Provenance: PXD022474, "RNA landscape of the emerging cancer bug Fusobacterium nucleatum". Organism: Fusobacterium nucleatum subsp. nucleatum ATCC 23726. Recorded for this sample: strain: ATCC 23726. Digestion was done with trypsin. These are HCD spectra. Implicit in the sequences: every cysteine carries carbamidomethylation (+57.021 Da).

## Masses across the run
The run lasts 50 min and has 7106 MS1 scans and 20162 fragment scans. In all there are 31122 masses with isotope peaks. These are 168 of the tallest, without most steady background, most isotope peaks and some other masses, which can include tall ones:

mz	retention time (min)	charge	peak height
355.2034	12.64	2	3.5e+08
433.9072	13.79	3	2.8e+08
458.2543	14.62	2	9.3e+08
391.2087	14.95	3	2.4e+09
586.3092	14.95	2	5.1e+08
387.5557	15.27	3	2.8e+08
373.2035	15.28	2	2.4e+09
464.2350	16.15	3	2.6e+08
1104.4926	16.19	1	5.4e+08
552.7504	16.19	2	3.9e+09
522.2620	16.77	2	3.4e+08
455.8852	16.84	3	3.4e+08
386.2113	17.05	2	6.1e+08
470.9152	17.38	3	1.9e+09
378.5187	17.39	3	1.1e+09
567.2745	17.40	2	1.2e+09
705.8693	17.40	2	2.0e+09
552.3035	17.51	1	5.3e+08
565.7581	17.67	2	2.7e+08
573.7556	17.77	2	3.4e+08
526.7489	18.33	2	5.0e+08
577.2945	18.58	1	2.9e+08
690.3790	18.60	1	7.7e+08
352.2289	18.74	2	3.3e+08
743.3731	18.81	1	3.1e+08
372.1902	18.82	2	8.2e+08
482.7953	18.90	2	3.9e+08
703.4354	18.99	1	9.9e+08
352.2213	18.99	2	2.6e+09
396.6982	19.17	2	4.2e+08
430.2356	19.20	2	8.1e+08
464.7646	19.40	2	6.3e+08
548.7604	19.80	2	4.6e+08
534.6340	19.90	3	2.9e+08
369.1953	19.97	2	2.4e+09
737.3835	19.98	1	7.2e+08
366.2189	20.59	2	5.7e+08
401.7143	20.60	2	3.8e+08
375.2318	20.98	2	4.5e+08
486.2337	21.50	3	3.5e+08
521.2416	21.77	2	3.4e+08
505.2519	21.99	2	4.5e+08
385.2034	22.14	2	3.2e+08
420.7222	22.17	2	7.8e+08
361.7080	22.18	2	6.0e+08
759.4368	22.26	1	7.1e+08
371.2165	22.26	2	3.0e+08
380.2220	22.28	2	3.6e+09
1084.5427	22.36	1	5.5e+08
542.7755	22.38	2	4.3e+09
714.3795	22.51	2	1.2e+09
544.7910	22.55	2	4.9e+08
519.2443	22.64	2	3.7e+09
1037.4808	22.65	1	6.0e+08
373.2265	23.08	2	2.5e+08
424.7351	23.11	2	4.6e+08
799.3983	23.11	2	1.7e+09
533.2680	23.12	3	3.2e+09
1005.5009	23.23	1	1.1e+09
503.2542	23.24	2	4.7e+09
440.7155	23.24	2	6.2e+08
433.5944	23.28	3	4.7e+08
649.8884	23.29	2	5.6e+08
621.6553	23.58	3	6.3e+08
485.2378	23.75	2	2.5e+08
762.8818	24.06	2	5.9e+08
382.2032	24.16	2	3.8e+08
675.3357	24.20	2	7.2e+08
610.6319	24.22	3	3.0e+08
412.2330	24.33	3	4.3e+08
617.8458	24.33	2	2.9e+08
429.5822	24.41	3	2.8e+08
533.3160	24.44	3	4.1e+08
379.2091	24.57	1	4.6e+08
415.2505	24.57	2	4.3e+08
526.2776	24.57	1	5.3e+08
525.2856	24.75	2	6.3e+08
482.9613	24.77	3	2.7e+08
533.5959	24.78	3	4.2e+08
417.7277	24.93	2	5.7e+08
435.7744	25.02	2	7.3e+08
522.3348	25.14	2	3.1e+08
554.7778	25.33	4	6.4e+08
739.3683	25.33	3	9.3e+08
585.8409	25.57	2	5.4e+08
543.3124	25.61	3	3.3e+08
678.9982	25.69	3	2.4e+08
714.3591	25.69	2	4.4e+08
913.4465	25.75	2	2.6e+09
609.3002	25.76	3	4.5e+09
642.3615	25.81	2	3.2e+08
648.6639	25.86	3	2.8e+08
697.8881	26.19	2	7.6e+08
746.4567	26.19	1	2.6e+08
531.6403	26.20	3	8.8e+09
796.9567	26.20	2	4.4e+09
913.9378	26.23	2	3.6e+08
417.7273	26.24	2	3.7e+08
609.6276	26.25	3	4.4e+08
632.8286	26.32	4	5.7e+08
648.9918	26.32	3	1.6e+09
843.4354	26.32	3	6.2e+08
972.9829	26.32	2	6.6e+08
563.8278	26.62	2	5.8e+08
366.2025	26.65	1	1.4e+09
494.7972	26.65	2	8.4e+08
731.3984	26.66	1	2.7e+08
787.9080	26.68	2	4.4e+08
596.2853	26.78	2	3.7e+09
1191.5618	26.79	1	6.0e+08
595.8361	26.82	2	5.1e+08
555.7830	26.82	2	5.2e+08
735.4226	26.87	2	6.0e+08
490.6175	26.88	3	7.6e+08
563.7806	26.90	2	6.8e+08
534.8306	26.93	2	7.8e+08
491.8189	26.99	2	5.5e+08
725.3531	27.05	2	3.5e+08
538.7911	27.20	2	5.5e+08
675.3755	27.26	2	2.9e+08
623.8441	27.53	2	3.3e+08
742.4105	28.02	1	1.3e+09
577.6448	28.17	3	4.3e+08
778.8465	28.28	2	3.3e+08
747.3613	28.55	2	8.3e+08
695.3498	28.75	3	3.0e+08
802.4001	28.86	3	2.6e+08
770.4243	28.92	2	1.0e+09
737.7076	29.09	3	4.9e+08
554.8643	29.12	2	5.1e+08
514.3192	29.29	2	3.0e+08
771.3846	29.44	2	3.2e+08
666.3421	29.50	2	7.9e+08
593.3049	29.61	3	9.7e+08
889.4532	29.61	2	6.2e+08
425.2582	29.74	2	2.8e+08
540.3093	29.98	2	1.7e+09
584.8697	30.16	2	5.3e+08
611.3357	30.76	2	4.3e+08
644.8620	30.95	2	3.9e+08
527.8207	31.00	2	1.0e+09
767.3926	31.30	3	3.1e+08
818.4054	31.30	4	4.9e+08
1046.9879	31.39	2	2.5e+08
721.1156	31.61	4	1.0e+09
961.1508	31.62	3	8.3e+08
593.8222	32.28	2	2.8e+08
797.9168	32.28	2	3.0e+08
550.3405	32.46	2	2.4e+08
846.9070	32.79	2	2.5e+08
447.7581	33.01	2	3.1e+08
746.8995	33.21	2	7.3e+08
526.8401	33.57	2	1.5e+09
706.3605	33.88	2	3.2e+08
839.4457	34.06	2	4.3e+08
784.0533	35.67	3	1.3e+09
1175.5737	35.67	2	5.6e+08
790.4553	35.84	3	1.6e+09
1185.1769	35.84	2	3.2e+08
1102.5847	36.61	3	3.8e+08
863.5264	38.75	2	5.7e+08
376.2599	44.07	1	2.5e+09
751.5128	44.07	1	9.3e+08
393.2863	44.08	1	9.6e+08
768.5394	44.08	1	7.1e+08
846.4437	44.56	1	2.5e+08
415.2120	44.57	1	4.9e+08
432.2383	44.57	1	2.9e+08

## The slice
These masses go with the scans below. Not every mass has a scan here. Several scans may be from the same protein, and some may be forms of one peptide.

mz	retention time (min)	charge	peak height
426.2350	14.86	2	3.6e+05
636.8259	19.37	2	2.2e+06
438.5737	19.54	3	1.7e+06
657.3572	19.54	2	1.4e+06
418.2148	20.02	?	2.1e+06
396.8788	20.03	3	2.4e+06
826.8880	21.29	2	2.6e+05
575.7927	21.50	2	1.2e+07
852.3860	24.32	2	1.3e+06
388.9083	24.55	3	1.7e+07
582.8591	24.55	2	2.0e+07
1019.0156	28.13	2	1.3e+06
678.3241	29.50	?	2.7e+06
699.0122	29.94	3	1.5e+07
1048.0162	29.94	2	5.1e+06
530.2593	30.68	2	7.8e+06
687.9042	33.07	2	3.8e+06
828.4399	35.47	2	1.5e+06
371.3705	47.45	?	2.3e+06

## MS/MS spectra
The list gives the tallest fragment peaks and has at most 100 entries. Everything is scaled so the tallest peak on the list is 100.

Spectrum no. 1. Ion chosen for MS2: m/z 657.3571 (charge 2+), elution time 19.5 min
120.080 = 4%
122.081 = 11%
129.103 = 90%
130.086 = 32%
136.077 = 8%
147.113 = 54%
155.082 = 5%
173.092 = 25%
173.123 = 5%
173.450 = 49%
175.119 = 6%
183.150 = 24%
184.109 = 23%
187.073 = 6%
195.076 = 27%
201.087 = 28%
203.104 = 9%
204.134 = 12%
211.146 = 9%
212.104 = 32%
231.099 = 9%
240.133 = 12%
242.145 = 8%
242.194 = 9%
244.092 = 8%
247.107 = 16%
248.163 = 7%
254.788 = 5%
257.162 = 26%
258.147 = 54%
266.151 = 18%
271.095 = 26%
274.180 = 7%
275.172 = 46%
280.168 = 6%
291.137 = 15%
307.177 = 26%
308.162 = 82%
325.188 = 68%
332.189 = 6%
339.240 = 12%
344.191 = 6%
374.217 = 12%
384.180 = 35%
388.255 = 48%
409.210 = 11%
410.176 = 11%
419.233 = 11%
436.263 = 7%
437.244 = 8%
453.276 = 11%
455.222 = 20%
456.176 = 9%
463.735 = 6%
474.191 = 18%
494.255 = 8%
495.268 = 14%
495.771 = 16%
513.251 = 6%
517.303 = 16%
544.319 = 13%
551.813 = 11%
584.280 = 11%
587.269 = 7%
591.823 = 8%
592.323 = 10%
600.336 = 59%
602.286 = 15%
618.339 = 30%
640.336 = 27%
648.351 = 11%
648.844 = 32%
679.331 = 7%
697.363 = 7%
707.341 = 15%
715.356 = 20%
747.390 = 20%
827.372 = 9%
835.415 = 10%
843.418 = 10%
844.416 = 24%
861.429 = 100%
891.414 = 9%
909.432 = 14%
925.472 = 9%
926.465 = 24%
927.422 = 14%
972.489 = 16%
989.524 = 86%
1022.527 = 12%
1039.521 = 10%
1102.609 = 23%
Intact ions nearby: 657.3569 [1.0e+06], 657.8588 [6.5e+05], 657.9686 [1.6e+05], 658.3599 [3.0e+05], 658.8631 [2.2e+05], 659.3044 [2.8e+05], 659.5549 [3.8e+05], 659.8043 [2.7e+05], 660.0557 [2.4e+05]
Peak assignments: {"147.113": "y1 +K", "275.172": "y2 +Q", "388.255": "y3 +L", "517.303": "y4 +E", "618.339": "y5 +T", "747.390": "y6 +E", "861.429": "y7 +N", "989.524": "y8 +K", "495.268": "y8^2", "1102.609": "y9 +L", "551.813": "y9^2", "600.336": "y10^2 +P", "212.104": "b2 +NP", "325.188": "b3 +L", "453.276": "b4 +K", "926.465": "b8", "463.735": "b8^2", "129.103": "y1-18", "130.086": "y1-17", "257.162": "y2-18", "258.147": "y2-17", "843.418": "y7-18", "844.416": "y7-17", "972.489": "y8-17", "591.823": "y10-17^2", "195.076": "b2-17", "307.177": "b3-18", "308.162": "b3-17", "436.263": "b4-17", "679.331": "b6-17", "909.432": "b8-17", "455.222": "b8-17^2", "1022.527": "b9-17", "184.109": "a2", "648.351": "precursor-18^2", "648.844": "precursor-17^2", "183.150": "internal PL-28", "203.104": "internal ET-28", "211.146": "internal PL", "231.099": "internal ET", "244.092": "internal NE", "339.240": "internal PLK", "495.771": "y8^2 M+1", "592.323": "y10-17^2 M+1"}
Candidate sequences:
1. NPLKNETELQK - very strong
Protein: MORN repeat protein (HMPREF0397_0364, D5RAX9)

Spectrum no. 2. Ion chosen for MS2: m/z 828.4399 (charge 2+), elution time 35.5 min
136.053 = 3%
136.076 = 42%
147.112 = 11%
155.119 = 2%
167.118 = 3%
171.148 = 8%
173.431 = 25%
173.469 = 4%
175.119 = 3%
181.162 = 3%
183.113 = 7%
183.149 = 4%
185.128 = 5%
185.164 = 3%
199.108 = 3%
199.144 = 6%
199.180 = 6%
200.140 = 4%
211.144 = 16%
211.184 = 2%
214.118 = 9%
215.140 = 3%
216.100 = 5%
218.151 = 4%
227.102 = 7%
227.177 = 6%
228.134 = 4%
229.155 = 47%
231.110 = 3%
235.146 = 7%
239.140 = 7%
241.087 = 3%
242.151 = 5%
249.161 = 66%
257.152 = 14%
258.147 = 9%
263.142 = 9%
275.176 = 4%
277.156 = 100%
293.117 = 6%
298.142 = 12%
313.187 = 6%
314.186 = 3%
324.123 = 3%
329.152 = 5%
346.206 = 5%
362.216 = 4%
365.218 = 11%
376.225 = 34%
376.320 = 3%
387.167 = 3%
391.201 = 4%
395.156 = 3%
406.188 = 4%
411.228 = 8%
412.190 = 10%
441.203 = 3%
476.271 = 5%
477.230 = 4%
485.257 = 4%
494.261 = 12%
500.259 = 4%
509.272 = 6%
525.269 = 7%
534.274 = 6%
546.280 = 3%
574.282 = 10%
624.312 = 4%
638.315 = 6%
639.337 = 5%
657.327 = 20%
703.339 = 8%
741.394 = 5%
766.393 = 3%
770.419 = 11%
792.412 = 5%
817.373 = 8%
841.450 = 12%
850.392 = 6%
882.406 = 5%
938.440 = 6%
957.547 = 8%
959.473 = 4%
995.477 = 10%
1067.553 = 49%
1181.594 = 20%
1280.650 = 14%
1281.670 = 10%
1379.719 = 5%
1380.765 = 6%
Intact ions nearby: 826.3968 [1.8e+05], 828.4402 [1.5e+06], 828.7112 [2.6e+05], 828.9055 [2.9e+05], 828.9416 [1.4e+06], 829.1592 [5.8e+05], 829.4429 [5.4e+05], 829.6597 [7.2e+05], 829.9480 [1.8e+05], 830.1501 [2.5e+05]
Peak assignments: {"147.112": "y1 +K", "218.151": "y2 +A", "365.218": "y3 +F", "494.261": "y4 +E", "657.327": "y5 +Y", "770.419": "y6 +L", "841.450": "y7 +A", "1067.553": "y9 +PE", "534.274": "y9^2", "1181.594": "y10 +N", "1280.650": "y11 +V", "1379.719": "y12 +V", "277.156": "b2 +IY", "376.225": "b3 +V", "200.140": "y2-18", "477.230": "y4-17", "525.269": "y9-18^2", "249.161": "a2", "171.148": "internal VV-28", "185.128": "internal AL", "199.108": "internal PE-28", "199.144": "internal VV", "214.118": "internal VN", "227.102": "internal PE", "235.146": "internal YV-28", "263.142": "internal YV", "293.117": "internal YE", "298.142": "internal PEA", "313.187": "internal VVN", "411.228": "internal PEAL", "136.076": "immonium Y"}
Candidate sequences:
1. IYVVNPEALYEFAK - very strong
Protein: Uncharacterized protein (HMPREF0397_0016, D5R9Y1)

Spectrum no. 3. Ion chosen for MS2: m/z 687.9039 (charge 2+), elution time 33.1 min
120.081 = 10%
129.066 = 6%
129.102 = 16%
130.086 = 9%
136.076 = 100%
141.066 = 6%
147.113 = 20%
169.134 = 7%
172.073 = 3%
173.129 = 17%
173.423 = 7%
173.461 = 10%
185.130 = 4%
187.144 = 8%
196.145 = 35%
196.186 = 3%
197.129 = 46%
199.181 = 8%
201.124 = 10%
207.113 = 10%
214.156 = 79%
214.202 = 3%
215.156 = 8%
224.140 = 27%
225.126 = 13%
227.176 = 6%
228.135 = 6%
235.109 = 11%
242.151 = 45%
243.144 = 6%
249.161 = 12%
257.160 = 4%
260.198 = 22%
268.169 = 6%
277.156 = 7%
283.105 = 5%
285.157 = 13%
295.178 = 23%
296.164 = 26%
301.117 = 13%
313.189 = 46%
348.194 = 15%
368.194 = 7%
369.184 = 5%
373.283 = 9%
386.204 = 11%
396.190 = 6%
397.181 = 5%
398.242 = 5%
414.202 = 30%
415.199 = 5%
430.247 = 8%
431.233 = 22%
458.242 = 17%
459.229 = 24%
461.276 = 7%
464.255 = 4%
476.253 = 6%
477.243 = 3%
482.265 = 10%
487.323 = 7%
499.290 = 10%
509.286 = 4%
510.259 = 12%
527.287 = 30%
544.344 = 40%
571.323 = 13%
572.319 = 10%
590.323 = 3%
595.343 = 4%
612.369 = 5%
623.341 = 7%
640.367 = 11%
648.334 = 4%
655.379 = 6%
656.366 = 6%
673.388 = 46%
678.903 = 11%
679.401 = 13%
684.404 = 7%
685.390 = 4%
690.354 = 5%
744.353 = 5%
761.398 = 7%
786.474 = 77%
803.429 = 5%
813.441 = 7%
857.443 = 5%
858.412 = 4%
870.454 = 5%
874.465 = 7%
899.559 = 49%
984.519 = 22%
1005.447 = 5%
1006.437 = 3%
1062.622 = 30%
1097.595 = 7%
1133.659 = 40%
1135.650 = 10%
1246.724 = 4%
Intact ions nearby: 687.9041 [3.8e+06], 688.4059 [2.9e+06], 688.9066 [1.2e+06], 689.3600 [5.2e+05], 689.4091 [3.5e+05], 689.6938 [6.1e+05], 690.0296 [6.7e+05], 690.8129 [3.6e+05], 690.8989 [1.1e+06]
Peak assignments: {"147.113": "y1 +K", "260.198": "y2 +L", "373.283": "y3 +I", "487.323": "y4 +N", "544.344": "y5 +G", "673.388": "y6 +E", "786.474": "y7 +I", "899.559": "y8 +I", "1062.622": "y9 +Y", "1133.659": "y10 +A", "242.151": "b2 +QL", "313.189": "b3 +A", "476.253": "b4 +Y", "129.102": "y1-18", "130.086": "y1-17", "655.379": "y6-18", "656.366": "y6-17", "224.140": "b2-18", "225.126": "b2-17", "295.178": "b3-18", "296.164": "b3-17", "458.242": "b4-18", "459.229": "b4-17", "571.323": "b5-18", "684.404": "b6-18", "685.390": "b6-17", "813.441": "b7-18", "984.519": "b9-18", "1097.595": "b10-18", "214.156": "a2", "678.903": "precursor-18^2", "679.401": "precursor-17^2", "172.073": "internal GN", "185.130": "internal LA", "199.181": "internal II-28", "207.113": "internal AY-28", "227.176": "internal II", "228.135": "internal NI", "235.109": "internal AY", "249.161": "internal YI-28", "277.156": "internal YI", "283.105": "internal EGN-18", "285.157": "internal GNI", "301.117": "internal EGN", "348.194": "internal LAY", "398.242": "internal GNIL", "414.202": "internal IEGN", "461.276": "internal LAYI", "136.076": "immonium Y"}
Candidate sequences:
1. QLAYIIEGNILK - very strong
Protein: MORN repeat protein (HMPREF0397_0364, D5RAX9)

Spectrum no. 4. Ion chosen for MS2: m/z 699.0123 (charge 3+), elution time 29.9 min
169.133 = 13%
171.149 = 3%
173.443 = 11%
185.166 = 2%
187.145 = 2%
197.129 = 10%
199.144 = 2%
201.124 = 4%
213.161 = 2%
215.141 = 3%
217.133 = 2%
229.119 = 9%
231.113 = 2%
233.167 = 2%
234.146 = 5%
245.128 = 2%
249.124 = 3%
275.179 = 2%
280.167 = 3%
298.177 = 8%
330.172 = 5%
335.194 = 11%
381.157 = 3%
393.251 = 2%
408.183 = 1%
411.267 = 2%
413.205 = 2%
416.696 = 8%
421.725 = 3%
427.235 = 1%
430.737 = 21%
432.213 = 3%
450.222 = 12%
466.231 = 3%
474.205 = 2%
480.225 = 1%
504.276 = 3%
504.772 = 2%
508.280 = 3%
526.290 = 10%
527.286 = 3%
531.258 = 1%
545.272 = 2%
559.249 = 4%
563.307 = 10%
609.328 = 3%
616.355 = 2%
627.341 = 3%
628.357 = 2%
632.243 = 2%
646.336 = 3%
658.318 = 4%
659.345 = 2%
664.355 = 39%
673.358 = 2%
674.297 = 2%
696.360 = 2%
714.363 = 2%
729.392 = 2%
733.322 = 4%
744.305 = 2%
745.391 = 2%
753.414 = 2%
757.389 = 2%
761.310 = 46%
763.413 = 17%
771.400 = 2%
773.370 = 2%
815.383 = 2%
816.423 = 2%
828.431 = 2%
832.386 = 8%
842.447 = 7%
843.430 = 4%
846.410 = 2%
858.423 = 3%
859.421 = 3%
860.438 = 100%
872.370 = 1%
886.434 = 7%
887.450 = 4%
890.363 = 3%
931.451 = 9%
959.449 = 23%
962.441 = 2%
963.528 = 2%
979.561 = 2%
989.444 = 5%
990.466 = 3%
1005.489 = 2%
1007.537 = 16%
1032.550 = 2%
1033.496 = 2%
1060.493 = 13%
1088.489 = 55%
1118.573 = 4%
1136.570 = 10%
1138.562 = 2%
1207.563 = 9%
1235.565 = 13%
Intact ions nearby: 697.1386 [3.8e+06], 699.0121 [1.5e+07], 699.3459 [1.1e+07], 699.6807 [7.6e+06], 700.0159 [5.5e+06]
Peak assignments: {"234.146": "y2 +SK", "335.194": "y3 +T", "450.222": "y4 +D", "563.307": "y5 +L", "664.355": "y6 +T", "763.413": "y7 +V", "430.737": "y8^2 +P", "1007.537": "y9 +F", "504.276": "y9^2", "1136.570": "y10 +E", "761.310": "b7", "381.157": "b7^2", "959.449": "b9 +VV", "480.225": "b9^2", "1088.489": "b10 +E", "1235.565": "b11 +F", "931.451": "b17^2", "432.213": "y4-18", "646.336": "y6-18", "1118.573": "y10-18", "609.328": "y11-18^2", "659.345": "y12-17^2", "1060.493": "a10", "1207.563": "a11", "169.133": "internal PV-28", "171.149": "internal VV-28", "187.145": "internal TL-28", "197.129": "internal PV", "199.144": "internal VV", "201.124": "internal VT", "215.141": "internal TL", "217.133": "internal FP-28", "229.119": "internal EV", "245.128": "internal FP", "280.167": "internal PVT-18", "298.177": "internal PVT", "526.290": "internal PVTLD", "627.341": "internal PVTLDT"}
Candidate sequences:
1. SDDRTGEVVEFPVTLDTSK - very strong
Protein: Electron transfer flavoprotein FAD-binding domain protein (etfA, D5RDU7)

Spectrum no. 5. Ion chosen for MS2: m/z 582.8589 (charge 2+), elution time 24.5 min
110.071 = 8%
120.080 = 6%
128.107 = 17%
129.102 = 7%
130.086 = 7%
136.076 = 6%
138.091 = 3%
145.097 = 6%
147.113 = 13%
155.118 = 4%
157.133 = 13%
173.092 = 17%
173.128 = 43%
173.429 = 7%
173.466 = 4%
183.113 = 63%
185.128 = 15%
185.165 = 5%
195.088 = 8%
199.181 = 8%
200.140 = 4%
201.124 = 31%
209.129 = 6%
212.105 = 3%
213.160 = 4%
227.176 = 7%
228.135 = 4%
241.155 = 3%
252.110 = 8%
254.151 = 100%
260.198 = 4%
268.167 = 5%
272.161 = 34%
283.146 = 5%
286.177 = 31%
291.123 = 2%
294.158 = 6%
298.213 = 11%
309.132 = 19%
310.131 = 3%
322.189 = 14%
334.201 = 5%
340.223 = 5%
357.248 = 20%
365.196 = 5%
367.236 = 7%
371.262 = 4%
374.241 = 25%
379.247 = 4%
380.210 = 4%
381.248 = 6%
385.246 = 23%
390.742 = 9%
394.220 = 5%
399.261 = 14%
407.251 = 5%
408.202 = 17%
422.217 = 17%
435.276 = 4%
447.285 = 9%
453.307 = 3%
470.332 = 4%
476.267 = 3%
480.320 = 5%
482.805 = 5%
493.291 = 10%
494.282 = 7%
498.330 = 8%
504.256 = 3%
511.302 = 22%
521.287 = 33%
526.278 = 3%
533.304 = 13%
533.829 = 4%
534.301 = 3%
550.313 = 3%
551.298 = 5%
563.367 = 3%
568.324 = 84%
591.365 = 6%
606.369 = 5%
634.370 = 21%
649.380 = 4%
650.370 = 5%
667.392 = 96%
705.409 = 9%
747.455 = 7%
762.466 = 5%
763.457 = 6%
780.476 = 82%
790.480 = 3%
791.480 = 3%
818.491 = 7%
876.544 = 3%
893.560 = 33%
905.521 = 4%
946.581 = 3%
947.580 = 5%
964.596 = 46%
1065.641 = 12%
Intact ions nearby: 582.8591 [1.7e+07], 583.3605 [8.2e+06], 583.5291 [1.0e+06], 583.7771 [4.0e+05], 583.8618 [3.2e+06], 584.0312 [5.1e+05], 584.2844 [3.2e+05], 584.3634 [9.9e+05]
Peak assignments: {"147.113": "y1 +K", "260.198": "y2 +I", "374.241": "y3 +N", "511.302": "y4 +H", "568.324": "y5 +G", "667.392": "y6 +V", "334.201": "y6^2", "780.476": "y7 +L", "390.742": "y7^2", "893.560": "y8 +L", "447.285": "y8^2", "964.596": "y9 +A", "482.805": "y9^2", "1065.641": "y10 +T", "201.124": "b2 +VT", "272.161": "b3 +A", "385.246": "b4 +L", "498.330": "b5 +L", "791.480": "b8 +VGH", "905.521": "b9 +N", "129.102": "y1-18", "130.086": "y1-17", "493.291": "y4-18", "551.298": "y5-17", "650.370": "y6-17", "183.113": "b2-18", "254.151": "b3-18", "367.236": "b4-18", "480.320": "b5-18", "173.128": "a2", "357.248": "a4", "470.332": "a5", "145.097": "internal TA-28", "157.133": "internal AL-28", "173.092": "internal TA", "185.128": "internal AL", "185.165": "internal LV-28", "195.088": "internal GH", "199.181": "internal LL-28", "200.140": "internal NI-28", "213.160": "internal LV", "227.176": "internal LL", "228.135": "internal NI", "252.110": "internal HN", "268.167": "internal TAL-18", "286.177": "internal TAL", "294.158": "internal VGH", "298.213": "internal ALL", "309.132": "internal GHN", "365.196": "internal HNI", "399.261": "internal TALL", "408.202": "internal VGHN", "422.217": "internal GHNI", "110.071": "immonium H"}
Candidate sequences:
1. VTALLVGHNIK - very strong
Protein: Electron transfer flavoprotein FAD-binding domain protein (etfA, D5RDU7)

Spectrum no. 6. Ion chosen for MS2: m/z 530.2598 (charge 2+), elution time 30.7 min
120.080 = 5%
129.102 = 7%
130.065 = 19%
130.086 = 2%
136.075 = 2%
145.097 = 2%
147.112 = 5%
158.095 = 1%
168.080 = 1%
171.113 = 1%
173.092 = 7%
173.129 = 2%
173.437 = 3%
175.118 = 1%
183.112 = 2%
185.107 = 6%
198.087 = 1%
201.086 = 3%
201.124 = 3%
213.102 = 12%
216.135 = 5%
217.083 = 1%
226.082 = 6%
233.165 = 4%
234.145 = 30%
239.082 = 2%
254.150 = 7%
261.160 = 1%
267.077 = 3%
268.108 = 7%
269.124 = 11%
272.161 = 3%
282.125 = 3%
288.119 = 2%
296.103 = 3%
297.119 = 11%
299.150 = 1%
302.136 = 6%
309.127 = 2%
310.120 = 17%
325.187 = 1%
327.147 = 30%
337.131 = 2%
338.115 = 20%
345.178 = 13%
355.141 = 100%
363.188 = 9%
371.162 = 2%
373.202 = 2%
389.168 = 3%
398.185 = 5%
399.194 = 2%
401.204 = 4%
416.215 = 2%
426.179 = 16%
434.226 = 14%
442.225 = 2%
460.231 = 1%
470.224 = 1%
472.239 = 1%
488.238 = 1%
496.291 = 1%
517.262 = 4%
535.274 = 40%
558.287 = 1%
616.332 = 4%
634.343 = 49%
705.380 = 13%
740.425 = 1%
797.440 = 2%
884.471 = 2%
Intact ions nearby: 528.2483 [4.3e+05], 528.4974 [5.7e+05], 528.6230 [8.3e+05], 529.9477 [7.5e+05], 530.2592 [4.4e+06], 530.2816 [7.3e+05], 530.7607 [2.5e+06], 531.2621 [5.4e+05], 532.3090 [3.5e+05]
Peak assignments: no assignments
Candidate sequences: unassigned

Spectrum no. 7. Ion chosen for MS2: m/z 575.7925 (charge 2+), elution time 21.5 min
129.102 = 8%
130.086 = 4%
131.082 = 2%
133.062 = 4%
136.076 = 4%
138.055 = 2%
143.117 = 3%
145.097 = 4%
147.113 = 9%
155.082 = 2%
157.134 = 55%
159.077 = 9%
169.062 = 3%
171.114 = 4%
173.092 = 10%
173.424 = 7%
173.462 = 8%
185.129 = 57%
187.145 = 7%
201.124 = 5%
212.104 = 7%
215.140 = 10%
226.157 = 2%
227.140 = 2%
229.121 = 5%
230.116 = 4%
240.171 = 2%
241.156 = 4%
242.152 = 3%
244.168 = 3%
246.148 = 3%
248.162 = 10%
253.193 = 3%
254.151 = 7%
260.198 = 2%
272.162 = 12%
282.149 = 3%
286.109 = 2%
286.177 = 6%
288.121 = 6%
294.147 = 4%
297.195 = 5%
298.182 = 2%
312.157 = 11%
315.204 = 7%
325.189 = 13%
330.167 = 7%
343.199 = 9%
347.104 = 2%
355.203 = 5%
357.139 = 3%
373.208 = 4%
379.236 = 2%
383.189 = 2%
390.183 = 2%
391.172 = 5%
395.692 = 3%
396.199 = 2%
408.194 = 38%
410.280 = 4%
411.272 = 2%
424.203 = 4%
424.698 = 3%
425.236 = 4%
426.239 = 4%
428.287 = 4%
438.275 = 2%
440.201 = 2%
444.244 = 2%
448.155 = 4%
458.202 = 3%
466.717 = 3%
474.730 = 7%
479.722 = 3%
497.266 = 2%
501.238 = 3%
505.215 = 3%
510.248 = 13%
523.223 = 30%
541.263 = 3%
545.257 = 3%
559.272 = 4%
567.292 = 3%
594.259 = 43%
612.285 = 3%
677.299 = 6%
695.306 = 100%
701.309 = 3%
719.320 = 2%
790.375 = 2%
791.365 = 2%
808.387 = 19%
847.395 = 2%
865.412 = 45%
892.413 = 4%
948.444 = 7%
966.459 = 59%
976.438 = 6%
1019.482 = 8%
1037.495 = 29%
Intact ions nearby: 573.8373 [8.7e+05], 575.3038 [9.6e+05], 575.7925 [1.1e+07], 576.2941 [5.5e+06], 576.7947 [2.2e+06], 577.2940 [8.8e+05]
Peak assignments: {"147.113": "y1 +K", "248.162": "y2 +T", "408.194": "y3 +C", "523.223": "y4 +D", "594.259": "y5 +A", "695.306": "y6 +T", "808.387": "y7 +L", "865.412": "y8 +G", "966.459": "y9 +T", "1037.495": "y10 +A", "185.129": "b2 +IA", "286.177": "b3 +T", "343.199": "b4 +G", "129.102": "y1-18", "130.086": "y1-17", "390.183": "y3-18", "391.172": "y3-17", "505.215": "y4-18", "677.299": "y6-18", "790.375": "y7-18", "791.365": "y7-17", "395.692": "y7-18^2", "847.395": "y8-18", "424.203": "y8-18^2", "424.698": "y8-17^2", "948.444": "y9-18", "474.730": "y9-18^2", "1019.482": "y10-18", "510.248": "y10-18^2", "325.189": "b4-18", "438.275": "b5-18", "157.134": "a2", "315.204": "a4", "131.082": "internal TG-28", "143.117": "internal GL-28", "145.097": "internal AT-28", "155.082": "internal AT-18", "159.077": "internal TG", "171.114": "internal GL", "173.092": "internal AT", "187.145": "internal LT-28", "212.104": "internal ATG-18", "215.140": "internal LT", "230.116": "internal ATG", "254.151": "internal TGL-18", "272.162": "internal TGL", "288.121": "internal TAD", "347.104": "internal ADC", "373.208": "internal TGLT", "448.155": "internal TADC"}
Candidate sequences:
1. IATGLTADCTK - very strong
Protein: Electron transfer flavoprotein FAD-binding domain protein (etfA, D5RDU7)

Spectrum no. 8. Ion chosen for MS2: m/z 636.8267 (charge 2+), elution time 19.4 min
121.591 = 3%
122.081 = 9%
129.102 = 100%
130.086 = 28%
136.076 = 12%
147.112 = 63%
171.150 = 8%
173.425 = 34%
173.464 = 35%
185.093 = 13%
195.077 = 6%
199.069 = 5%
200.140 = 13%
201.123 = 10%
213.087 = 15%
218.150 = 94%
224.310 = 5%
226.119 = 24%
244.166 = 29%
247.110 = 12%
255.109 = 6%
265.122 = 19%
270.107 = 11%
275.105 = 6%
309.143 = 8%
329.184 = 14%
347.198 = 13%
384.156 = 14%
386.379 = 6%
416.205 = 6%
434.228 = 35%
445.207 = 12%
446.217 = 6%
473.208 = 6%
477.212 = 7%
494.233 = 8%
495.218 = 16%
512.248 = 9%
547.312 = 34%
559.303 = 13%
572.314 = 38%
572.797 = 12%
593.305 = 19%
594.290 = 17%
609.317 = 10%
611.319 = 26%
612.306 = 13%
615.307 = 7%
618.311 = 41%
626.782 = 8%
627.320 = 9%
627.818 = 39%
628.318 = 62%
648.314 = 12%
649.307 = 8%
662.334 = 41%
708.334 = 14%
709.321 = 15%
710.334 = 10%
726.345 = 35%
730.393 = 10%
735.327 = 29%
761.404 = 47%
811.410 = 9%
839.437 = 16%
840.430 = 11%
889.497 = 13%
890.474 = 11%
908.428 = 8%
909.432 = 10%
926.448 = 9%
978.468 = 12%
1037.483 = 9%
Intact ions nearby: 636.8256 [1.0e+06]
Peak assignments: {"147.112": "y1 +K", "218.150": "y2 +A", "347.198": "y3 +E", "434.228": "y4 +S", "547.312": "y5 +I", "662.334": "y6 +D", "761.404": "y7 +V", "889.497": "y8 +K", "559.303": "y11^2 +GGN", "213.087": "b2 +[Delta:H(2)C(2)]-EG", "270.107": "b3 +G", "384.156": "b4 +N", "512.248": "b5 +K", "611.319": "b6 +V", "726.345": "b7 +D", "839.437": "b8 +I", "926.448": "b9 +S", "129.102": "y1-18", "130.086": "y1-17", "200.140": "y2-18", "201.123": "y2-17", "329.184": "y3-18", "195.077": "b2-18", "494.233": "b5-18", "495.218": "b5-17", "593.305": "b6-18", "594.290": "b6-17", "708.334": "b7-18", "709.321": "b7-17", "909.432": "b9-17", "1037.483": "b10-18", "185.093": "a2", "627.818": "precursor-18^2", "628.318": "precursor-17^2"}
Candidate sequences:
1. [Delta:H(2)C(2)]-EGGNKVDISEAK - strong
Protein: Electron transfer flavoprotein FAD-binding domain protein (etfA, D5RDU7)

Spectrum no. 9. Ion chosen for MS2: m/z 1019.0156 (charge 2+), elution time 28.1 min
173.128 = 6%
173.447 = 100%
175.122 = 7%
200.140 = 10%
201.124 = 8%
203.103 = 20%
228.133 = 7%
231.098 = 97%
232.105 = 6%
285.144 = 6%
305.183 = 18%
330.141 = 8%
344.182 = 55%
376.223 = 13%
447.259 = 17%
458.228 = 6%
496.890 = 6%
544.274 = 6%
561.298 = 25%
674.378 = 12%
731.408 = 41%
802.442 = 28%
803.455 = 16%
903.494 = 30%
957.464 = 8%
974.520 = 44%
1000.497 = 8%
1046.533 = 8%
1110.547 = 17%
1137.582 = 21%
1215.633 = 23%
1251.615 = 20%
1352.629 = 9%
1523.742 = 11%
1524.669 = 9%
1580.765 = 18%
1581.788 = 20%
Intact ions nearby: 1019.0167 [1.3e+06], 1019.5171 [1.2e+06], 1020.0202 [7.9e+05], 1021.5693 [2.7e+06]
Peak assignments: {"305.183": "y3 +GTK", "376.223": "y4 +A", "447.259": "y5 +A", "561.298": "y6 +N", "674.378": "y7 +L", "731.408": "y8 +G", "802.442": "y9 +A", "903.494": "y10 +T", "974.520": "y11 +A", "1137.582": "y12 +Y", "1251.615": "y13 +N", "1523.742": "y16 +GNT", "1580.765": "y17 +G", "231.098": "b2 +TE", "344.182": "b3 +L", "544.274": "y6-17", "203.103": "a2", "200.140": "internal LN-28", "228.133": "internal LN", "330.141": "internal NTN"}
Candidate sequences:
1. TELLGGNTNYATAGLNAAGTK - very strong
Protein: Urocanate reductase (HMPREF0397_1462, D5RE27)

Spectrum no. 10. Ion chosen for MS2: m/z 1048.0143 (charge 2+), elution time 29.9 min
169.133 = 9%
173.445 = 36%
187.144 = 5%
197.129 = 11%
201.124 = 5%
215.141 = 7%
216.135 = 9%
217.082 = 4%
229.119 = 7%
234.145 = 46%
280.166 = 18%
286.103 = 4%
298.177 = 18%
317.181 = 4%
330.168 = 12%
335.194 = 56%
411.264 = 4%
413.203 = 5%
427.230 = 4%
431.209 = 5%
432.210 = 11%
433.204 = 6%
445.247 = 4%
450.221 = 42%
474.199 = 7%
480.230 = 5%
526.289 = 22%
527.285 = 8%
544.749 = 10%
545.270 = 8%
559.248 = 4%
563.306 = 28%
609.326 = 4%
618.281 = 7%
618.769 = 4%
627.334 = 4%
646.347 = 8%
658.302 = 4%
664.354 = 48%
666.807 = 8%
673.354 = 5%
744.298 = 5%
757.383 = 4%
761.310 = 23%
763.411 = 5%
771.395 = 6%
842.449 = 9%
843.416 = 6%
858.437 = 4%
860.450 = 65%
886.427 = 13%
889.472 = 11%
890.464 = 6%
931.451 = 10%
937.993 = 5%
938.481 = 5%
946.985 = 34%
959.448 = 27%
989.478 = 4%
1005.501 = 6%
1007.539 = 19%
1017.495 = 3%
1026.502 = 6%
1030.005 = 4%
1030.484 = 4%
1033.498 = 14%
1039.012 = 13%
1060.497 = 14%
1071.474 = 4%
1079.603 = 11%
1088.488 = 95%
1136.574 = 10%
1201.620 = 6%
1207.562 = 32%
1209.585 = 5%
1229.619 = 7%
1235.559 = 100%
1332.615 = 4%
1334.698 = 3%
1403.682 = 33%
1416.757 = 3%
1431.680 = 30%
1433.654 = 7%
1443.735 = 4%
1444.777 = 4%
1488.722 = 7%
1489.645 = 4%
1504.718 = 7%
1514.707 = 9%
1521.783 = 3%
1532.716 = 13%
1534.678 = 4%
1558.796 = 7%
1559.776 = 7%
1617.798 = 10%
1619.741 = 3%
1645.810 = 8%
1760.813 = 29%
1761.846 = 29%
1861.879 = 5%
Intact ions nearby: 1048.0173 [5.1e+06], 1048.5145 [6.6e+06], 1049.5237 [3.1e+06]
The same neutral mass as scan 4, at another charge and at about the same time. The peaks in common include scan 4's y2, y3, y4, y5, y6, y7, y9 and y10.
Peak assignments: {"234.145": "y2 +SK", "335.194": "y3 +T", "450.221": "y4 +D", "563.306": "y5 +L", "664.354": "y6 +T", "763.411": "y7 +V", "1007.539": "y9 +FP", "1136.574": "y10 +E", "889.472": "y16^2", "946.985": "y17^2 +D", "474.199": "b4", "761.310": "b7 +TGE", "959.448": "b9 +VV", "480.230": "b9^2", "1088.488": "b10 +E", "544.749": "b10^2", "1235.559": "b11 +F", "618.281": "b11^2", "1332.615": "b12 +P", "666.807": "b12^2", "1431.680": "b13 +V", "1532.716": "b14 +T", "1645.810": "b15 +L", "1861.879": "b17 +DT", "931.451": "b17^2", "216.135": "y2-18", "317.181": "y3-18", "432.210": "y4-18", "646.347": "y6-18", "609.326": "y11-18^2", "937.993": "y17-18^2", "938.481": "y17-17^2", "1071.474": "b10-17", "658.302": "b12-17^2", "1514.707": "b14-18", "1060.497": "a10", "1207.562": "a11", "1403.682": "a13", "1039.012": "precursor-18^2", "169.133": "internal PV-28", "187.144": "internal TL-28", "197.129": "internal PV", "201.124": "internal VT", "215.141": "internal TL", "217.082": "internal DT", "229.119": "internal EV", "280.166": "internal PVT-18", "298.177": "internal PVT", "330.168": "internal TLD", "411.264": "internal PVTL", "445.247": "internal FPVT", "526.289": "internal PVTLD", "627.334": "internal PVTLDT"}
Candidate sequences:
1. SDDRTGEVVEFPVTLDTSK - very strong
Protein: Electron transfer flavoprotein FAD-binding domain protein (etfA, D5RDU7)

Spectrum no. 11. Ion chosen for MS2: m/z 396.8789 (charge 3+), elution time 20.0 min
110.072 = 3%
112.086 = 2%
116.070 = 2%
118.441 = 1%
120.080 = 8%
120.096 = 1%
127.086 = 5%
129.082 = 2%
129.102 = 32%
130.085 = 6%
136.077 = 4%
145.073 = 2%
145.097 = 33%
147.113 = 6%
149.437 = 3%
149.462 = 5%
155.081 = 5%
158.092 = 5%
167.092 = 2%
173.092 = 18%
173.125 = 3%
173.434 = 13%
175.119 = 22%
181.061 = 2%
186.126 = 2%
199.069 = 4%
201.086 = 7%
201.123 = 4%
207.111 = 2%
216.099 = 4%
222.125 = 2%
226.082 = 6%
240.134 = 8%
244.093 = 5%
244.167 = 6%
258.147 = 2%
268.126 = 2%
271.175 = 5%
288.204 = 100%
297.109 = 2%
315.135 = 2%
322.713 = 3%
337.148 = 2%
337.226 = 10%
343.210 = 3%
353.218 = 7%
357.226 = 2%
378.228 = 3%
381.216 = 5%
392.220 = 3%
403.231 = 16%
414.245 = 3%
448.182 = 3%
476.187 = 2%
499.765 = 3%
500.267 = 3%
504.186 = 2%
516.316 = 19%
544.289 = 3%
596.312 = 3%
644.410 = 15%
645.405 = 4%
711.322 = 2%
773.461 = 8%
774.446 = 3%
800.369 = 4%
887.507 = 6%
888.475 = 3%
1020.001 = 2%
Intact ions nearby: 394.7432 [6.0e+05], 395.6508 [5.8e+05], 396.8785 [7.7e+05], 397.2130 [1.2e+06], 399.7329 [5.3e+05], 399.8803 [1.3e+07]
Peak assignments: {"175.119": "y1 +R", "288.204": "y2 +I", "403.231": "y3 +D", "516.316": "y4 +I", "644.410": "y5 +K", "322.713": "y5^2", "773.461": "y6 +E", "887.507": "y7 +N", "544.289": "y9^2 +AE", "173.092": "b2 +TA", "158.092": "y1-17", "271.175": "y2-17", "378.228": "y6-18^2", "499.765": "y8-18^2", "500.267": "y8-17^2", "155.081": "b2-18", "145.097": "a2", "201.086": "internal AE", "216.099": "internal EN-28", "226.082": "internal EN-18", "240.134": "internal EK-18", "244.093": "internal EN", "258.147": "internal EK", "112.086": "immonium R-17"}
Candidate sequences:
1. TAENEKIDIR - very strong
Protein: Urocanate reductase (HMPREF0397_1462, D5RE27)

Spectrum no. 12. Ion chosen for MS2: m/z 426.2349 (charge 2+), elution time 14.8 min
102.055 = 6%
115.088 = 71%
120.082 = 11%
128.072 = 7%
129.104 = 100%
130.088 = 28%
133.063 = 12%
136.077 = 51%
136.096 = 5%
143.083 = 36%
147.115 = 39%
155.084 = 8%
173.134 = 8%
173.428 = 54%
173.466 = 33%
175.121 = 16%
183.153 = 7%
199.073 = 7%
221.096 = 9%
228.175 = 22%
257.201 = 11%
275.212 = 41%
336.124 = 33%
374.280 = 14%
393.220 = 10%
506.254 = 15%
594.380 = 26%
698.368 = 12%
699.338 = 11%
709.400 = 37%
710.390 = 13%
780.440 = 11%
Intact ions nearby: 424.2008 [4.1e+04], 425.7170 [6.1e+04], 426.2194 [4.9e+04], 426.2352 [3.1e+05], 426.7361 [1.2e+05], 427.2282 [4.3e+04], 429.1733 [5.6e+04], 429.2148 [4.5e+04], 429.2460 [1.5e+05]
Peak assignments: {"147.115": "y1 +K", "275.212": "y2 +K", "374.280": "y3 +V", "709.400": "y6 +DGY", "780.440": "y7 +A", "143.083": "b2 +AA", "129.104": "y1-18", "130.088": "y1-17", "257.201": "y2-18", "115.088": "a2", "221.096": "internal GY", "228.175": "internal VK", "336.124": "internal DGY", "136.077": "immonium Y"}
Candidate sequences:
1. AADGYVKK - strong
Protein: Urocanate reductase (HMPREF0397_1462, D5RE27)

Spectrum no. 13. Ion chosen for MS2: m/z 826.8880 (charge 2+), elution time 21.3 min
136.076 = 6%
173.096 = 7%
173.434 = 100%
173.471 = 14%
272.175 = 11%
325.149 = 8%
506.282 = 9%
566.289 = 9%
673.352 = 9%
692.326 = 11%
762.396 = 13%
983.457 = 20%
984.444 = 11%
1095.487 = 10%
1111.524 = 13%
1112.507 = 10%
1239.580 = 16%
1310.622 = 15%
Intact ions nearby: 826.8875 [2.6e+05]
Peak assignments: {"272.175": "y2 +PR", "692.326": "y5 +YQE", "983.457": "y7 +YQ", "1111.524": "y8 +Q", "1239.580": "y9 +Q", "1310.622": "y10 +A", "325.149": "b4-18", "136.076": "immonium Y"}
Candidate sequences:
1. EAAAAQQYQYQEPR - strong
Protein: Uncharacterized protein (HMPREF0397_0082, D5RA47)

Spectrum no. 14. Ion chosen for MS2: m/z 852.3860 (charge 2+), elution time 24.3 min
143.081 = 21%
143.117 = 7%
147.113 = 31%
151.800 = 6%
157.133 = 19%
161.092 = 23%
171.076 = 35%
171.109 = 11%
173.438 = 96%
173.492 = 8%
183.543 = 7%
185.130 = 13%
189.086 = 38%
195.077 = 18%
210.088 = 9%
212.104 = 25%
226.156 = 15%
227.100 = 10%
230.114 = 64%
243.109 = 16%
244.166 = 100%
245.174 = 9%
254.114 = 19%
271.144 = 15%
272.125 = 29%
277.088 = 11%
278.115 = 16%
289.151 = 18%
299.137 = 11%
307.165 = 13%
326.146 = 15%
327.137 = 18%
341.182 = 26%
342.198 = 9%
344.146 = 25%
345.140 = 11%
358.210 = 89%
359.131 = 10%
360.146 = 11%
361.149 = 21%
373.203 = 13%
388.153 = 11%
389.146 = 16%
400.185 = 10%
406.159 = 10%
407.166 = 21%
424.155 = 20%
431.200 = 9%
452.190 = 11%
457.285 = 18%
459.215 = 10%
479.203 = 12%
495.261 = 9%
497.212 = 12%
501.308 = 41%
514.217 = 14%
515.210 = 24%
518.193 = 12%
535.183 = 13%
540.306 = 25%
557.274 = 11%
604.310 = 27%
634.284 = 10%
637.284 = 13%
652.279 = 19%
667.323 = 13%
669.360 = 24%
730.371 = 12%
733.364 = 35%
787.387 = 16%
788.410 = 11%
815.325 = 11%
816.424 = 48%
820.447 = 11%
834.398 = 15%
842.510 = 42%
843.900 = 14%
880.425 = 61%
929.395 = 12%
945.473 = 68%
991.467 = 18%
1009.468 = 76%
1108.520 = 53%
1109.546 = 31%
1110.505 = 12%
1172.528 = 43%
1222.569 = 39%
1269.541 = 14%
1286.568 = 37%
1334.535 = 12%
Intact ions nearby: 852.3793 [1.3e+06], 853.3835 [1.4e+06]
Peak assignments: {"147.113": "y1 +K", "244.166": "y2 +P", "358.210": "y3 +N", "457.285": "y4 +V", "604.310": "y5 +M[Oxidation]", "733.364": "y6 +E", "880.425": "y7 +F", "1009.468": "y8 +E", "1172.528": "y9 +Y", "1286.568": "y10 +N", "189.086": "b2 +TS", "226.156": "y2-18", "341.182": "y3-17", "669.360": "y6-64", "816.424": "y7-64", "945.473": "y8-64", "991.467": "y8-18", "1222.569": "y10-64", "1269.541": "y10-17", "171.076": "b2-18", "272.125": "b3-18", "400.185": "b4-18", "514.217": "b5-18", "515.210": "b5-17", "161.092": "a2", "388.153": "internal EFE-18", "406.159": "internal EFE", "424.155": "internal FEM[Oxidation]"}
Candidate sequences:
1. TSTQNYEFEM[Oxidation]VNPK - very strong
Protein: Uncharacterized protein (HMPREF0397_0016, D5R9Y1)

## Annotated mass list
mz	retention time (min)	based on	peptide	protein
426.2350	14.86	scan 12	AADGYVKK	Urocanate reductase (D5RE27)
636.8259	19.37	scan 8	[Delta:H(2)C(2)]-EGGNKVDISEAK	etfA
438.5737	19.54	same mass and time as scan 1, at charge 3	NPLKNETELQK	MORN repeat protein (D5RAX9)
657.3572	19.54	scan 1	NPLKNETELQK	MORN repeat protein (D5RAX9)
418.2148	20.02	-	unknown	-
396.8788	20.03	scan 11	TAENEKIDIR	Urocanate reductase (D5RE27)
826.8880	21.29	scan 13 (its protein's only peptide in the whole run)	EAAAAQQYQYQEPR	Uncharacterized protein (D5RA47) (rests on one peptide)
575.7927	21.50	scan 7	IATGLTADCTK	etfA
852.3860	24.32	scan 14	TSTQNYEFEM[Oxidation]VNPK	Uncharacterized protein (D5R9Y1)
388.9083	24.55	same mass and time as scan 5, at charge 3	VTALLVGHNIK	etfA
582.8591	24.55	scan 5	VTALLVGHNIK	etfA
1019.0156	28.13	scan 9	TELLGGNTNYATAGLNAAGTK	Urocanate reductase (D5RE27)
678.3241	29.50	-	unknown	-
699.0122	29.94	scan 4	SDDRTGEVVEFPVTLDTSK	etfA
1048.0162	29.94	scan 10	SDDRTGEVVEFPVTLDTSK	etfA
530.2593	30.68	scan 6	unknown	-
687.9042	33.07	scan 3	QLAYIIEGNILK	MORN repeat protein (D5RAX9)
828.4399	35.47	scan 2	IYVVNPEALYEFAK	Uncharacterized protein (D5R9Y1)
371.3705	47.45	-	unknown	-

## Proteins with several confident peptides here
- Scans 1 and 3: 2 peptides of MORN repeat protein (HMPREF0397_0364, D5RAX9). These scans cover residues 21-31 and 155-166 of its 504 residues.
- Scans 2 and 14: 2 peptides of Uncharacterized protein (HMPREF0397_0016, D5R9Y1). These scans cover residues 245-258 and 331-344 of its 370 residues.
- Scans 4, 5, 7, 8 and 10: 4 peptides of Electron transfer flavoprotein FAD-binding domain protein (etfA, D5RDU7). These scans cover residues 96-106, 171-181, 230-248 and 259-270 of its 391 residues.
- Scans 9, 11 and 12: 3 peptides of Urocanate reductase (HMPREF0397_1462, D5RE27). These scans cover residues 165-185, 271-280 and 437-444 of its 577 residues.